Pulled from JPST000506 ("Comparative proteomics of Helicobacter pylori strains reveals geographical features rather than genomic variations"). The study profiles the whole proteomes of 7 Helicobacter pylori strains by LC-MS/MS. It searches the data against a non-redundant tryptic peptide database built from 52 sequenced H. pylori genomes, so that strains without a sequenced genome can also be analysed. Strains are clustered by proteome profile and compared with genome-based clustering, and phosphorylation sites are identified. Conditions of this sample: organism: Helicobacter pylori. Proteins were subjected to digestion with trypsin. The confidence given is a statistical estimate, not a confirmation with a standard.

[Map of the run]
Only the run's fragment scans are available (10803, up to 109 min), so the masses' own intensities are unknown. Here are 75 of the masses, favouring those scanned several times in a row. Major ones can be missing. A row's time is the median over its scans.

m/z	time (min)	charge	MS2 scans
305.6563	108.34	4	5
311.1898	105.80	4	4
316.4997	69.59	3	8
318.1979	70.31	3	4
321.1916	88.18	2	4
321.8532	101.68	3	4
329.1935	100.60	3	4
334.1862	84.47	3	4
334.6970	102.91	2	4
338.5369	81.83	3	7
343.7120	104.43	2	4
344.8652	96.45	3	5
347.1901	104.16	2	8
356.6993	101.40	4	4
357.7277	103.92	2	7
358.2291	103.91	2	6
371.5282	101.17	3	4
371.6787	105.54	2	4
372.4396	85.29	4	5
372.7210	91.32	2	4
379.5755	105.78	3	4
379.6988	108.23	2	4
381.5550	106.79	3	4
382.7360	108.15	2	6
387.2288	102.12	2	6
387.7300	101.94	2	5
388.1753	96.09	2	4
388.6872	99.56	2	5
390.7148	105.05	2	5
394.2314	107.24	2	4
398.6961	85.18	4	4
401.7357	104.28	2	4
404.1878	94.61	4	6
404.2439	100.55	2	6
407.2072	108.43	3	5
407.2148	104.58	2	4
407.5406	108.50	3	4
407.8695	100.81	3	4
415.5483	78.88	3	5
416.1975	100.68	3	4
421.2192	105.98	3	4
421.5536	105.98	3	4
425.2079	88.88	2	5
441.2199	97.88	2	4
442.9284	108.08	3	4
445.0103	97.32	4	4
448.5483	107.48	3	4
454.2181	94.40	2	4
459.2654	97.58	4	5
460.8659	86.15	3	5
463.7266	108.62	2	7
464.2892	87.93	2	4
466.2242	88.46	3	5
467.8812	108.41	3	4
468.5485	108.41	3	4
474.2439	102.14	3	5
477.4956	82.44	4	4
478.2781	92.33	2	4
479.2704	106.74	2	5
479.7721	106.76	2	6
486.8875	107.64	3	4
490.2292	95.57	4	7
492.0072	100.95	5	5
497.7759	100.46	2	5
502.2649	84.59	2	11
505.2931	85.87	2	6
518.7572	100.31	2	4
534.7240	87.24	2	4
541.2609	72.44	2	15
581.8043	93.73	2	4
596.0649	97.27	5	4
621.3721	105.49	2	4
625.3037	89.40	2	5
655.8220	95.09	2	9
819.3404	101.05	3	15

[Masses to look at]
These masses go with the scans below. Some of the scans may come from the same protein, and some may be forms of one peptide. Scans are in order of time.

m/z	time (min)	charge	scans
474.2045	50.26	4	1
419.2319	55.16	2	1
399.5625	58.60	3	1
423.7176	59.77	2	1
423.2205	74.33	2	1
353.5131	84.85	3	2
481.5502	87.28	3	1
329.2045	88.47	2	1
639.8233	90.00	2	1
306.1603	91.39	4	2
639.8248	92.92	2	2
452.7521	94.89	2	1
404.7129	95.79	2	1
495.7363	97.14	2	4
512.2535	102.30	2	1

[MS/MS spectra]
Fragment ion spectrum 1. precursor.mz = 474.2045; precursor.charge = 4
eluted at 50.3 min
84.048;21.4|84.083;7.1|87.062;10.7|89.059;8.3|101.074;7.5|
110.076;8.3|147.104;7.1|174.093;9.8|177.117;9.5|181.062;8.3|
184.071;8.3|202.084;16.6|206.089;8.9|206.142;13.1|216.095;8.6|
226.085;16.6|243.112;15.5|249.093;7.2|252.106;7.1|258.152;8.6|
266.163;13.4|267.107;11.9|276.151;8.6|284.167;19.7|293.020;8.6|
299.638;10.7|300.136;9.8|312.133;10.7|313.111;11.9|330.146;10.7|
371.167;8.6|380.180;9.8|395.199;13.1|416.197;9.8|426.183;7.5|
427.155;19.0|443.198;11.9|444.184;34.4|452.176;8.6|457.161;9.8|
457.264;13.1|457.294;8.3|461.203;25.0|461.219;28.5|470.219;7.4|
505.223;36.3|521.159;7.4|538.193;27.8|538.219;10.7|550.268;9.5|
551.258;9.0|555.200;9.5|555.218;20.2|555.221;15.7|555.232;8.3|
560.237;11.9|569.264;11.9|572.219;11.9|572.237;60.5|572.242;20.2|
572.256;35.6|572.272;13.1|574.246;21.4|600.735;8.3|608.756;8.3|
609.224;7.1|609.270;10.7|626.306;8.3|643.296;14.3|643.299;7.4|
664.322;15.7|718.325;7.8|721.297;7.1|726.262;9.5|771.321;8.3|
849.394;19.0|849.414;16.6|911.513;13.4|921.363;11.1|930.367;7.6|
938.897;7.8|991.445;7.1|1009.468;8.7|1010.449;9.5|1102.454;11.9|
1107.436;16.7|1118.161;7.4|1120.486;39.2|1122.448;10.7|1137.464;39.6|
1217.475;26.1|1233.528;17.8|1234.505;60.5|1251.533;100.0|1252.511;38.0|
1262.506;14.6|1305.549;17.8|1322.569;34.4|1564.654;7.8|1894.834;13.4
Proposed peptide: NSQNQANQC[Carbamidomethyl]NANHEHK - 0.99
From: Uncharacterized protein (HG562_07995, A0A083YES3)
Explained peaks: 1251.533 is y10; 1234.505 is y10-NH3; 1137.464 is y9; 505.223 is y8++; 444.184 is b4; 1322.569 is y11; 555.218 is b5-NH3; 572.242 is b5; 284.167 is y2; 849.394 is y7; 427.155 is b4-NH3; 1233.528 is y10-H2O; 1305.549 is y11-NH3; 202.084 is b2; 664.322 is y5; 266.163 is y2-H2O; 395.199 is y3-H2O; 313.111 is b3-NH3; 560.237 is y9-H2O++; 312.133 is b3-H2O; 330.146 is b3; 416.197 is y7-H2O++; 550.268 is y4; 371.167 is internal QNQ; 184.071 is b2-H2O; 1564.654 is y13; 718.325 is y6-NH3

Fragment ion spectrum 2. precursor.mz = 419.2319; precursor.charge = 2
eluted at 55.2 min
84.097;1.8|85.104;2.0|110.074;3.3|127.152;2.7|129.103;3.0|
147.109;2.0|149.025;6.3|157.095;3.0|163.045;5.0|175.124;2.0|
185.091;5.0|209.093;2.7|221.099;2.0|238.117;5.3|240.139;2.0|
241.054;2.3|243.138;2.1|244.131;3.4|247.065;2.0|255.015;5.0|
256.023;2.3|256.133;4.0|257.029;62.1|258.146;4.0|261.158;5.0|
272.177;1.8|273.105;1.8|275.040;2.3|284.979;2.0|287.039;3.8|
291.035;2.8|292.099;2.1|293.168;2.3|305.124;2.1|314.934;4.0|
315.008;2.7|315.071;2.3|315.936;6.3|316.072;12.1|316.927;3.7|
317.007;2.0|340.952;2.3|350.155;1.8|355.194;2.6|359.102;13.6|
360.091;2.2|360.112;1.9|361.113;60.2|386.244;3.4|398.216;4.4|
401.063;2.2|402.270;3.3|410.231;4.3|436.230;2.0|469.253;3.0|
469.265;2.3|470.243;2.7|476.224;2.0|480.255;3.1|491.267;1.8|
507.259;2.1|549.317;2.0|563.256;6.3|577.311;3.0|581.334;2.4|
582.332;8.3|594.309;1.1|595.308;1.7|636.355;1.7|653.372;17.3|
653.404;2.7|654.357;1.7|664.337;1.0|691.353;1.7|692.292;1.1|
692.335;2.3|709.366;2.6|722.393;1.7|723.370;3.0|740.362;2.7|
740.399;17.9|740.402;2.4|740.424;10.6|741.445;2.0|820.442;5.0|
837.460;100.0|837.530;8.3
Proposed peptide: PSALAHNK - 0.90
From: Transcription elongation factor GreA (greA, A0AAE7DTQ2)
Explained peaks: 837.460 is precursor; 653.372 is y6; 582.332 is y5; 238.117 is b3-H2O; 185.091 is b2; 261.158 is y2; 398.216 is y3; 410.231 is precursor-H2O++; 256.133 is b3; 244.131 is y2-NH3; 129.103 is y1-H2O; 157.095 is a2; 469.253 is y4; 577.311 is b6; 723.370 is y7-NH3; 740.402 is y7; 549.317 is a6; 636.355 is y6-NH3; 691.353 is b7; 722.393 is y7-H2O

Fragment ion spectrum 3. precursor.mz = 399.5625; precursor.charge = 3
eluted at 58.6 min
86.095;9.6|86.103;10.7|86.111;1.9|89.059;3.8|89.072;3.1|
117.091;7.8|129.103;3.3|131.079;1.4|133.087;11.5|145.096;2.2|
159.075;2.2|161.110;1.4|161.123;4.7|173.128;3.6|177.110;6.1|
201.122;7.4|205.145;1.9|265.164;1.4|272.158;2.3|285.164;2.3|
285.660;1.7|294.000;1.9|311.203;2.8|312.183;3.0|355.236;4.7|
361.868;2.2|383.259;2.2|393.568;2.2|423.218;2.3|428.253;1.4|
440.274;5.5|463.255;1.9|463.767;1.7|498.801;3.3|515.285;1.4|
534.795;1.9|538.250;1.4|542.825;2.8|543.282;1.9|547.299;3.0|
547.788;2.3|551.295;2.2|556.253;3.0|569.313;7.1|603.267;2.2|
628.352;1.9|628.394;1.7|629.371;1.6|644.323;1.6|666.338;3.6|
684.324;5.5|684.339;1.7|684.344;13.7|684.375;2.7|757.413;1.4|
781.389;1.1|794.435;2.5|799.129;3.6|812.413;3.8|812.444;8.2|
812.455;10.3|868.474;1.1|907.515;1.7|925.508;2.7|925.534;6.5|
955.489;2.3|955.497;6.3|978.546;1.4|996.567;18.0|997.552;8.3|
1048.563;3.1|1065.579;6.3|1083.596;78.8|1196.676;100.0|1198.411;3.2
Proposed peptide: ISAIKDEHRK - 0.99
From: Phosphogluconate dehydratase (edd, P56111)
Explained peaks: 1196.676 is precursor; 1083.596 is y9; 996.567 is y8; 684.344 is y5; 86.095 is immonium L/I; 812.444 is y6; 201.122 is b2; 569.313 is y4; 925.534 is y7; 1065.579 is y9-H2O; 440.274 is y3; 666.338 is y5-H2O; 173.128 is a2; 129.103 is y1-H2O; 794.435 is y6-H2O; 272.158 is b3; 285.164 is y4++; 361.868 is y9+++; 551.295 is y4-H2O; 907.515 is y7-H2O; 978.546 is y8-H2O; 428.253 is internal AIKD; 757.413 is b7

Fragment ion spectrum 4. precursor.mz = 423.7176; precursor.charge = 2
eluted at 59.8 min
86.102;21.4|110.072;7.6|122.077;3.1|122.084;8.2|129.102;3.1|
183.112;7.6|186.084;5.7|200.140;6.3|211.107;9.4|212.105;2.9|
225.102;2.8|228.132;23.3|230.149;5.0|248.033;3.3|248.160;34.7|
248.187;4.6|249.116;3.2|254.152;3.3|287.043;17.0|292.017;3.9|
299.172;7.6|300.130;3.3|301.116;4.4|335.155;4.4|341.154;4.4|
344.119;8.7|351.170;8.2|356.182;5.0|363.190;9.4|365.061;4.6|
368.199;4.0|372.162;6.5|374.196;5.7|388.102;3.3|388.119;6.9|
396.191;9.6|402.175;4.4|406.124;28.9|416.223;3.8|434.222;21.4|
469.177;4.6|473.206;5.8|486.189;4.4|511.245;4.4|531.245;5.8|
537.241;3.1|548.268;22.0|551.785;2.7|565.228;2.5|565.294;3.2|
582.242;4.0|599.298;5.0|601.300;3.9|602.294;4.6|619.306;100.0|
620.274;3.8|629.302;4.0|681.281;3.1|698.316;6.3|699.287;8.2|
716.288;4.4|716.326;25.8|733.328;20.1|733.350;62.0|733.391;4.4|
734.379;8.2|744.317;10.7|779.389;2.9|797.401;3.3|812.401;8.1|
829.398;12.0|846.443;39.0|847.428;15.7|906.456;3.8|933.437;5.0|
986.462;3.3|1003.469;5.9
Proposed peptide: LNANADTK - 0.99
From: Response regulator (F7218_01385, A0A0J8HCK5)
Explained peaks: 619.306 is y6; 733.350 is y7; 248.160 is y2; 716.326 is y7-NH3; 228.132 is b2; 548.268 is y5; 434.222 is y4; 396.191 is b4-NH3; 211.107 is b2-NH3; 363.190 is y3; 299.172 is b3; 200.140 is a2; 531.245 is y5-NH3; 230.149 is y2-H2O; 301.116 is internal NAD; 582.242 is b6-NH3; 601.300 is y6-H2O; 300.130 is internal NAN; 129.102 is y1-H2O

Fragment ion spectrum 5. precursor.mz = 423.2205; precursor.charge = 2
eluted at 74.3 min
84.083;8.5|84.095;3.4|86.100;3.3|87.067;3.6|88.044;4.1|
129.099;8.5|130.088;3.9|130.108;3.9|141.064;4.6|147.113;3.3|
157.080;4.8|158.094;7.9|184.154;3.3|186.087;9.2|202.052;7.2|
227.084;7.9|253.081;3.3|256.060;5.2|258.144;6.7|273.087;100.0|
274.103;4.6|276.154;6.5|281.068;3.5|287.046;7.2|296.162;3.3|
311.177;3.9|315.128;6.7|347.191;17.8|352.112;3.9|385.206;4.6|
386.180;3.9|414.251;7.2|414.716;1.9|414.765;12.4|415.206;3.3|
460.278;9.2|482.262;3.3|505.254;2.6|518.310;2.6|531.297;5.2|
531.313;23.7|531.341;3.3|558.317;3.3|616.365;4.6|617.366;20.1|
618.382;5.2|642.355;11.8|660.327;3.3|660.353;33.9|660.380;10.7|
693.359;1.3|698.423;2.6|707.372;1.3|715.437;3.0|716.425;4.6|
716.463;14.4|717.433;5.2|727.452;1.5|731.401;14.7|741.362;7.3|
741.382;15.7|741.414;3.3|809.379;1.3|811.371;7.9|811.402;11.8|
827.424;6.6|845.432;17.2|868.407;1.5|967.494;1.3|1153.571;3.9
Proposed peptide: NAEAIAEK - 0.99
From: Flavodoxin (fldA, Q9ZK53)
Explained peaks: 660.353 is y6; 531.313 is y5; 347.191 is y3; 845.432 is precursor; 731.401 is y7; 642.355 is y6-H2O; 186.087 is b2; 460.278 is y4; 158.094 is a2; 258.144 is y2-H2O; 315.128 is b3; 276.154 is y2; 385.206 is internal AEAI; 130.088 is y1-NH3; 147.113 is y1; 414.716 is precursor-NH3++

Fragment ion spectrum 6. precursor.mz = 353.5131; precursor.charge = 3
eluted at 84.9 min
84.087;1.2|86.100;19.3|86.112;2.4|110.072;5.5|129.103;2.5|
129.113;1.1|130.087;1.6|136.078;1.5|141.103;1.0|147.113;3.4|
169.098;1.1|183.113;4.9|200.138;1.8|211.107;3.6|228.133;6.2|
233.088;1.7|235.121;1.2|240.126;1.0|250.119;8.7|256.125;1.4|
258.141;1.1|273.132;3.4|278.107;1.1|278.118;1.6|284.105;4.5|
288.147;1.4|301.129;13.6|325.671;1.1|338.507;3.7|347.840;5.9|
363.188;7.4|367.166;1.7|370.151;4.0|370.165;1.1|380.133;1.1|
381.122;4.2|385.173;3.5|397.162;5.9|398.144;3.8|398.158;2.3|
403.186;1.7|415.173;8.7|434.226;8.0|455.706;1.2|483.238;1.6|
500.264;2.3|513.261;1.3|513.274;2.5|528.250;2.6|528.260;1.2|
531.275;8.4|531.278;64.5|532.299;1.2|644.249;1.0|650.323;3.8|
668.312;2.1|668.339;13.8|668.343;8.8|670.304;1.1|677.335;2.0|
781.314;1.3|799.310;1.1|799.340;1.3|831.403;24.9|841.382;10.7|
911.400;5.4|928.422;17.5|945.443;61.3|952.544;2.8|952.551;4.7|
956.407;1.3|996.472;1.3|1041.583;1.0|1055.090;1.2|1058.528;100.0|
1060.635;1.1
Proposed peptide: LNYHPASEK - 0.99
From: Neuraminyllactose-binding hemagglutinin (hpaA, Q48254)
Explained peaks: 1058.528 is precursor; 531.278 is y5; 945.443 is y8; 831.403 is y7; 928.422 is y8-NH3; 668.339 is y6; 301.129 is internal YH; 415.173 is internal NYH; 434.226 is y4; 363.188 is y3; 228.133 is b2; 347.840 is precursor-NH3+++; 110.072 is immonium H; 650.323 is y6-H2O; 211.107 is b2-NH3; 385.173 is internal PASE; 147.113 is y1; 129.103 is y1-H2O; 500.264 is a4; 200.138 is a2; 130.087 is y1-NH3; 136.078 is immonium Y; 513.261 is y5-H2O; 528.260 is b4; 235.121 is internal HP; 169.098 is internal PA; 325.671 is y6-H2O++; 258.141 is y2-H2O; 141.103 is internal PA-CO

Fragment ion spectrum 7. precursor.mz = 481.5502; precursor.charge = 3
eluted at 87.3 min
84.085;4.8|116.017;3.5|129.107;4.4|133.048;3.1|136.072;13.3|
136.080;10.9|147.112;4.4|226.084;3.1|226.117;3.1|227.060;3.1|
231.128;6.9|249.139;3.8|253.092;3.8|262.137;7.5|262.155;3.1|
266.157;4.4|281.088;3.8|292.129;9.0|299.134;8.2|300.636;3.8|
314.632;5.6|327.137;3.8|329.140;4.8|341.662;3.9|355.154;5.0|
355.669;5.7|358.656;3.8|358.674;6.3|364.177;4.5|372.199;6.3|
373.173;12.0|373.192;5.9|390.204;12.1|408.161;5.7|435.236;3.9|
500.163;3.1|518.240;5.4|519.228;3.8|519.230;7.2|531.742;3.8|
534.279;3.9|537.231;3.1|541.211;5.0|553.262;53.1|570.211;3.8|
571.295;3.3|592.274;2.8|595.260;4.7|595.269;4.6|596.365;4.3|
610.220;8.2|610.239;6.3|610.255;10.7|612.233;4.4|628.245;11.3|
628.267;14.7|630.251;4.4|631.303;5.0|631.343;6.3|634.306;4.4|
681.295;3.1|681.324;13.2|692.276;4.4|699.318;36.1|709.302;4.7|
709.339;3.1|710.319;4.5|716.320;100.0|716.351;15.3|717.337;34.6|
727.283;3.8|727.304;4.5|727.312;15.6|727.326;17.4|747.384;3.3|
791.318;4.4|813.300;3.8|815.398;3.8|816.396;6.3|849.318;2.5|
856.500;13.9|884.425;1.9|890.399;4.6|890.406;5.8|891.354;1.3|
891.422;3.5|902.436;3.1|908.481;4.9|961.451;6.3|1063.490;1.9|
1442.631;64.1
Proposed peptide: KHDC[Carbamidomethyl]SVYYQDK - 0.99
From: Phosphoesterase (B0X56_07360, A0ABD6QVG0)
Explained peaks: 716.320 is y5; 553.262 is y4; 727.326 is b6; 390.204 is y3; 373.173 is y3-NH3; 628.245 is b5; 262.137 is y2; 610.239 is b5-H2O; 314.632 is b5++; 355.154 is b6-H2O++; 541.211 is b4; 709.302 is b6-H2O; 890.399 is b7; 147.112 is y1; 266.157 is b2; 249.139 is b2-NH3; 531.742 is y8++; 815.398 is y6; 902.436 is y7; 884.425 is y7-H2O

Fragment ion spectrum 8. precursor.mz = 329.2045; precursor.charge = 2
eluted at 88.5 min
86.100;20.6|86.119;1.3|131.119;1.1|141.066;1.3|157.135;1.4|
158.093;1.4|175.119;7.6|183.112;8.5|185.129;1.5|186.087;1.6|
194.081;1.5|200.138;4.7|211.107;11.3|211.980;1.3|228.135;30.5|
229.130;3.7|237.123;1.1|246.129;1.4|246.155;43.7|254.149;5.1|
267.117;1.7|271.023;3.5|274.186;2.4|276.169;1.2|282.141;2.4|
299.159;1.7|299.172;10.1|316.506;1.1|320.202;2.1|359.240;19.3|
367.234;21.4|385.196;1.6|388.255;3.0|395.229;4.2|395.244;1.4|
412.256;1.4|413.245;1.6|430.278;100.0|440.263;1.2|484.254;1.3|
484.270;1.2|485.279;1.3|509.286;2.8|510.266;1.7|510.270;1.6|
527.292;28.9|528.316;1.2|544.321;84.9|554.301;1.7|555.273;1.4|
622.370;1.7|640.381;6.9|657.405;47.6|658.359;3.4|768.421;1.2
Proposed peptide: LGGAIAR - 0.98
From: DUF3519 domain-containing protein (HGK51_00980, A0ABD7CBX0)
Explained peaks: 430.278 is y4; 544.321 is y6; 657.405 is precursor; 246.155 is y2; 228.135 is b3; 527.292 is y6-NH3; 359.240 is y3; 299.172 is b4; 175.119 is y1; 200.138 is a3; 229.130 is y2-NH3; 320.202 is precursor-H2O++; 186.087 is internal GGA; 185.129 is internal AI; 158.093 is y1-NH3; 157.135 is internal AI-CO; 412.256 is b5

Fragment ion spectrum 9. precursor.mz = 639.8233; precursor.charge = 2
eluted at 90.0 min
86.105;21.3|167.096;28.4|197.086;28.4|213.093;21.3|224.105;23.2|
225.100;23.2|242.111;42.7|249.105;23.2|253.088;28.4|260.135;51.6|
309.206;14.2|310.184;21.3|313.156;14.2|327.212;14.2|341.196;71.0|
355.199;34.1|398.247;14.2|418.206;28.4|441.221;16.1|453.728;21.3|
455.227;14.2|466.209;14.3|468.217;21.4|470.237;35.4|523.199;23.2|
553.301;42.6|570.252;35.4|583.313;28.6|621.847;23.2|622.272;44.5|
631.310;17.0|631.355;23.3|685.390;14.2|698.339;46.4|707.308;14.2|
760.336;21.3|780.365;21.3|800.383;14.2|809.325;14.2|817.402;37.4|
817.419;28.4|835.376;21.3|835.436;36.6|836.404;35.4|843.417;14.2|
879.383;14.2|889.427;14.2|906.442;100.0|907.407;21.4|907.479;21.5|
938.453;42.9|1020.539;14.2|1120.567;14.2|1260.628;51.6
Proposed peptide: GTTIAHDIEH[Carbamidomethyl]K - 0.70
From: Small ribosomal subunit protein uS5 (rpsE, P66572), if the peptide is right
Explained peaks: 906.442 is y7; 341.196 is y2; 698.339 is y5; 938.453 is b9; 242.111 is b3-H2O; 817.402 is y6-H2O; 470.237 is y3; 355.199 is b4-H2O; 583.313 is y4; 418.206 is y6++; 453.728 is y7++; 631.310 is precursor-NH3++; 889.427 is y7-NH3; 1120.567 is y9

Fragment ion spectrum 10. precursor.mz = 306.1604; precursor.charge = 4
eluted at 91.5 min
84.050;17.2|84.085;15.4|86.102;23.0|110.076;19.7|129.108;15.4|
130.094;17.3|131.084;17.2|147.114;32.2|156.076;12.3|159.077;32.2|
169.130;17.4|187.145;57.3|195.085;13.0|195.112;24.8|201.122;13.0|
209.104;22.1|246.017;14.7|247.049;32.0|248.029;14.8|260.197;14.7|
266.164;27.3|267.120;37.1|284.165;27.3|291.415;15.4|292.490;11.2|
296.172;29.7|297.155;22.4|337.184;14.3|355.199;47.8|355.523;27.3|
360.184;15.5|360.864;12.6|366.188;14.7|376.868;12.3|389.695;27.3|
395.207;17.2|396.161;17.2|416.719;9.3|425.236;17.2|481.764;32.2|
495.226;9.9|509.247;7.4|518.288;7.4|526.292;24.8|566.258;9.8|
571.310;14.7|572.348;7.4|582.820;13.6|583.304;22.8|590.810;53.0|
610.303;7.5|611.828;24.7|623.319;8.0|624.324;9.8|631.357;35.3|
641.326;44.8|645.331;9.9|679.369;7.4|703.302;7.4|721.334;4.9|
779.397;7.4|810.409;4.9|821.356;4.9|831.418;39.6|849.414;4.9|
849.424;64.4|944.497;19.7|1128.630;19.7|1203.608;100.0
Proposed peptide: GTTIAHDIEHK - 0.99
From: Small ribosomal subunit protein uS5 (rpsE, P66572)
Explained peaks: 849.424 is y7; 355.199 is b4-H2O; 641.326 is y5; 831.418 is y7-H2O; 147.114 is y1; 159.077 is b2; 481.764 is y8++; 266.164 is y2-H2O; 389.695 is y6++; 526.292 is y4; 944.497 is y8-H2O; 395.207 is y3-H2O; 623.319 is y5-H2O

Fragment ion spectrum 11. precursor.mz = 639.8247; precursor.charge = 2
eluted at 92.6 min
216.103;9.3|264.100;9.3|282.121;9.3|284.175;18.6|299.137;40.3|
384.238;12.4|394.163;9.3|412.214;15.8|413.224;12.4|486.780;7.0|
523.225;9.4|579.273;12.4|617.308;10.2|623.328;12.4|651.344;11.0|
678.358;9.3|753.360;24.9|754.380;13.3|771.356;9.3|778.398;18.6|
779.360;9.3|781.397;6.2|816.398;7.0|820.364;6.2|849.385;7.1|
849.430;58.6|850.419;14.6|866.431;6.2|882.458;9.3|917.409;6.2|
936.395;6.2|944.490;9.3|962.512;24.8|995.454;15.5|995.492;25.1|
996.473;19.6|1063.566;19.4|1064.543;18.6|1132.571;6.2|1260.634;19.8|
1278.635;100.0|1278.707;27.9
Proposed peptide: [Carbamidomethyl]-GTTIAHDIEHK - 0.70
From: Small ribosomal subunit protein uS5 (rpsE, P66572), if the peptide is right
Explained peaks: 849.430 is y7; 299.137 is b3-H2O; 995.492 is b9; 753.360 is b7; 962.512 is y8; 1063.566 is y9; 284.175 is y2; 778.398 is y6; 413.224 is y3; 623.328 is y5-H2O; 216.103 is b2

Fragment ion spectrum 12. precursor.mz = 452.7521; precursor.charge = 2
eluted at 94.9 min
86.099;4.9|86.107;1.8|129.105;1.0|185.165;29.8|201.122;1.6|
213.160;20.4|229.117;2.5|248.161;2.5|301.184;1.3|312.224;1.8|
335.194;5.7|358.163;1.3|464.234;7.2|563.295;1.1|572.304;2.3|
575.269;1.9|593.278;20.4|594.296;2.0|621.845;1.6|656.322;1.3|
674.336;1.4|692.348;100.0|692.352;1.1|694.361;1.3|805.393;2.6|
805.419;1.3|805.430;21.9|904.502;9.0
Proposed peptide: VLVEESTK - 0.99
From: a variant or close relative of Phosphogluconate dehydratase (edd, P56111)
Explained peaks: 692.348 is y6; 185.165 is a2; 805.430 is y7; 593.278 is y5; 213.160 is b2; 904.502 is precursor; 464.234 is y4; 335.194 is y3; 248.161 is y2; 229.117 is internal VE; 575.269 is y5-H2O; 312.224 is b3; 201.122 is internal VE-CO; 674.336 is y6-H2O; 358.163 is internal VEE

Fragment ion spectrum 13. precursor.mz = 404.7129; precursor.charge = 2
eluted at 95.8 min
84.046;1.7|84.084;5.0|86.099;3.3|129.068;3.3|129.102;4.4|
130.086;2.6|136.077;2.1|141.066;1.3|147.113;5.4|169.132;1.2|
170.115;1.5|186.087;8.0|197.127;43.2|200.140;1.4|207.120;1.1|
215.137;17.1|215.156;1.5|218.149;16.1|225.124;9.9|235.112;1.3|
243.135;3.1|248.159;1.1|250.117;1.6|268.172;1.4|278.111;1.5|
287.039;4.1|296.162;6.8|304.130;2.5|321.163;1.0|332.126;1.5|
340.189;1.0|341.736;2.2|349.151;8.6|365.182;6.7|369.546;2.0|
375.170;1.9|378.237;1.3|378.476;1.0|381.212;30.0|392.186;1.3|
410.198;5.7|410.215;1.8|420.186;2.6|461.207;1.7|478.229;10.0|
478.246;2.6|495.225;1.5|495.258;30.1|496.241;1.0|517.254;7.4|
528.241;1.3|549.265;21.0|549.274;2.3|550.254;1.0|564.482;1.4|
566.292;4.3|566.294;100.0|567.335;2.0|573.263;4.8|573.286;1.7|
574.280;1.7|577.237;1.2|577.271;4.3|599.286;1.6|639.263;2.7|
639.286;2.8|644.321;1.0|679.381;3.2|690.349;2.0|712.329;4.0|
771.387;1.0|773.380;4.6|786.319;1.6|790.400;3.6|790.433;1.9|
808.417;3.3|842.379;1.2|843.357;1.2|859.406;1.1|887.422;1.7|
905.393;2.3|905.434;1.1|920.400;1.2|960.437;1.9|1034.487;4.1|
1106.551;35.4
Proposed peptide: EIANYAK - 0.95
From: Outer membrane protein (RGC63_00775, A0AAW9KQN2)
Explained peaks: 566.294 is y5; 495.258 is y4; 381.212 is y3; 549.265 is y5-NH3; 215.137 is a2; 218.149 is y2; 478.229 is y4-NH3; 225.124 is b2-H2O; 349.151 is internal ANY; 186.087 is internal AN; 296.162 is b3-H2O; 410.198 is b4-H2O; 147.113 is y1; 573.263 is b5-H2O; 129.102 is y1-H2O; 808.417 is precursor; 86.099 is immonium L/I; 679.381 is y6; 243.135 is b2; 420.186 is internal ANYA; 130.086 is y1-NH3; 136.077 is immonium Y; 200.140 is y2-H2O; 340.189 is y6++

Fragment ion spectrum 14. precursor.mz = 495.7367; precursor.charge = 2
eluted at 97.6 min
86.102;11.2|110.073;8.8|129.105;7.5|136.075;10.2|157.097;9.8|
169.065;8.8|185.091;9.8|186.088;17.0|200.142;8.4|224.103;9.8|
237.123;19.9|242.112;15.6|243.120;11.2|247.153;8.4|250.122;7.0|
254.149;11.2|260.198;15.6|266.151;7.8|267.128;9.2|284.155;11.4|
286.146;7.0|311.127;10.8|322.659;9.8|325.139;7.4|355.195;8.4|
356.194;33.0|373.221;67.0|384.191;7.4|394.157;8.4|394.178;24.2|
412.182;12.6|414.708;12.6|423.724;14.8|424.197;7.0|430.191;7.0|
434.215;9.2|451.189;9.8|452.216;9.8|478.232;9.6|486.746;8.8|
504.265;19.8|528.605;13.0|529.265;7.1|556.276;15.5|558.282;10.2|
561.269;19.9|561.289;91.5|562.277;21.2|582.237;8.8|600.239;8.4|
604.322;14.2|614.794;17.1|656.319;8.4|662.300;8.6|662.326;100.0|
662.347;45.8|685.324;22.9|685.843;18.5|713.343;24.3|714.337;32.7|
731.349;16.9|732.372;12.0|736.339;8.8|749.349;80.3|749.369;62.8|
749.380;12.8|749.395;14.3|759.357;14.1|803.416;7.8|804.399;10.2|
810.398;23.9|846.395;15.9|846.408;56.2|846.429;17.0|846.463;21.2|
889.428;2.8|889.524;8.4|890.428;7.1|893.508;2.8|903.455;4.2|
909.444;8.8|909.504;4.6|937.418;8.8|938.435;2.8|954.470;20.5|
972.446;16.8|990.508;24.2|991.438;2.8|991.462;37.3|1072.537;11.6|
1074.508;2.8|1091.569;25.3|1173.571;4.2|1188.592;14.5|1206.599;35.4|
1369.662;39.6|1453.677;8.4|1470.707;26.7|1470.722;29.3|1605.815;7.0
Proposed peptide: SGPSTGMPTR - 0.99
From: 2-oxoglutarate synthase subunit alpha (BIZ48_02815, A0A0K9MSJ2)
Explained peaks: 662.326 is y6; 561.289 is y5; 373.221 is y3; 749.369 is y7; 846.408 is y8; 356.194 is y3-NH3; 504.265 is y4; 731.349 is y7-H2O; 242.112 is b3; 412.182 is b5-H2O; 414.708 is y8-H2O++; 224.103 is b3-H2O; 322.659 is y6-H2O++; 452.216 is y9++; 600.239 is b7-H2O; 430.191 is b5

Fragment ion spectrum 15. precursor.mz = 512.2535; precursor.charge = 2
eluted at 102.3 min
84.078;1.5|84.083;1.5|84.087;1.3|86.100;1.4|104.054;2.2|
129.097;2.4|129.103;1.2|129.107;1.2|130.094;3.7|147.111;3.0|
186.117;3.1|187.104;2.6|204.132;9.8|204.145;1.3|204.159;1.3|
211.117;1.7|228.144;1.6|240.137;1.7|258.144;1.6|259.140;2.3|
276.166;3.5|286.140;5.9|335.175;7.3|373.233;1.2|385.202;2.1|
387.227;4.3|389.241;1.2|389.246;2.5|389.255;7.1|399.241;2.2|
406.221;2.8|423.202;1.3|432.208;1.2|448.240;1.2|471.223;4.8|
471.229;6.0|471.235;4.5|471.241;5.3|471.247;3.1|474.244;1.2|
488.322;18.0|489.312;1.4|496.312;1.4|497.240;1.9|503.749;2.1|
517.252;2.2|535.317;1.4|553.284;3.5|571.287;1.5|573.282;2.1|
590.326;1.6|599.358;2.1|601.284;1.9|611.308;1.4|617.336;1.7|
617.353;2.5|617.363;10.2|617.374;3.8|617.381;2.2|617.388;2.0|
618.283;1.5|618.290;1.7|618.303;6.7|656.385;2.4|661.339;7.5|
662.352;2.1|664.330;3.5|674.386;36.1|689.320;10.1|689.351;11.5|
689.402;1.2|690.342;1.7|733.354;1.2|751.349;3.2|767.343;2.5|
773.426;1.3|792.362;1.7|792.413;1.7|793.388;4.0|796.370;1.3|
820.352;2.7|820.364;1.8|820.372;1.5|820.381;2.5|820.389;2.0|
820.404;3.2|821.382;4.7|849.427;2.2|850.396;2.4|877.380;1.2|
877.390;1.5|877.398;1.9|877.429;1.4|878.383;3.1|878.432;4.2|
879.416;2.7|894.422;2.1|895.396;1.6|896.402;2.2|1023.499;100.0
Proposed peptide: ARQDFAMGK - 0.90
From: Phosphogluconate dehydratase (edd, P56111)
Explained peaks: 1023.499 is precursor; 204.132 is y2; 335.175 is y3; 618.303 is b5; 471.229 is b4; 553.284 is y5; 147.111 is y1; 187.104 is y2-NH3; 820.381 is b7; 104.054 is immonium M; 503.749 is precursor-NH3++; 601.284 is b5-NH3; 877.398 is b8; 211.117 is b2-NH3; 228.144 is b2; 796.370 is y7; 129.103 is y1-H2O

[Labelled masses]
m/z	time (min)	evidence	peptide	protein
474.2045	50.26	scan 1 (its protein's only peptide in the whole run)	NSQNQANQC[Carbamidomethyl]NANHEHK	Uncharacterized protein (A0A083YES3) (rests on one peptide)
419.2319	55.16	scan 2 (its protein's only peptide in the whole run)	PSALAHNK	greA (rests on one peptide)
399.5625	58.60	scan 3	ISAIKDEHRK	edd
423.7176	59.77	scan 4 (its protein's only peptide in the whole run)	LNANADTK	Response regulator (A0A0J8HCK5) (rests on one peptide)
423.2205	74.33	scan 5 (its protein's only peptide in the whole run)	NAEAIAEK	fldA (rests on one peptide)
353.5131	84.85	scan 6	LNYHPASEK	hpaA
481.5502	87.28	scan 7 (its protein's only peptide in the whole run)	KHDC[Carbamidomethyl]SVYYQDK	Phosphoesterase (A0ABD6QVG0) (rests on one peptide)
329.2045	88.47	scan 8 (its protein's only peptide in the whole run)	LGGAIAR	DUF3519 domain-containing protein (A0ABD7CBX0) (rests on one peptide)
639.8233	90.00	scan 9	GTTIAHDIEH[Carbamidomethyl]K (uncertain)	rpsE, if the peptide is right
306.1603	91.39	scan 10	GTTIAHDIEHK	rpsE
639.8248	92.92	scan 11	[Carbamidomethyl]-GTTIAHDIEHK (uncertain)	rpsE, if the peptide is right
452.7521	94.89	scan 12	VLVEESTK	a variant or close relative of edd
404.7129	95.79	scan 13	EIANYAK	Outer membrane protein (A0AAW9KQN2)
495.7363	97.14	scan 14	SGPSTGMPTR	2-oxoglutarate synthase subunit alpha (A0A0K9MSJ2)
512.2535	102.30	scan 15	ARQDFAMGK	edd

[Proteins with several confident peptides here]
- Scans 3, 12 and 15: 3 peptides of Phosphogluconate dehydratase (edd, P56111) or of its close relatives.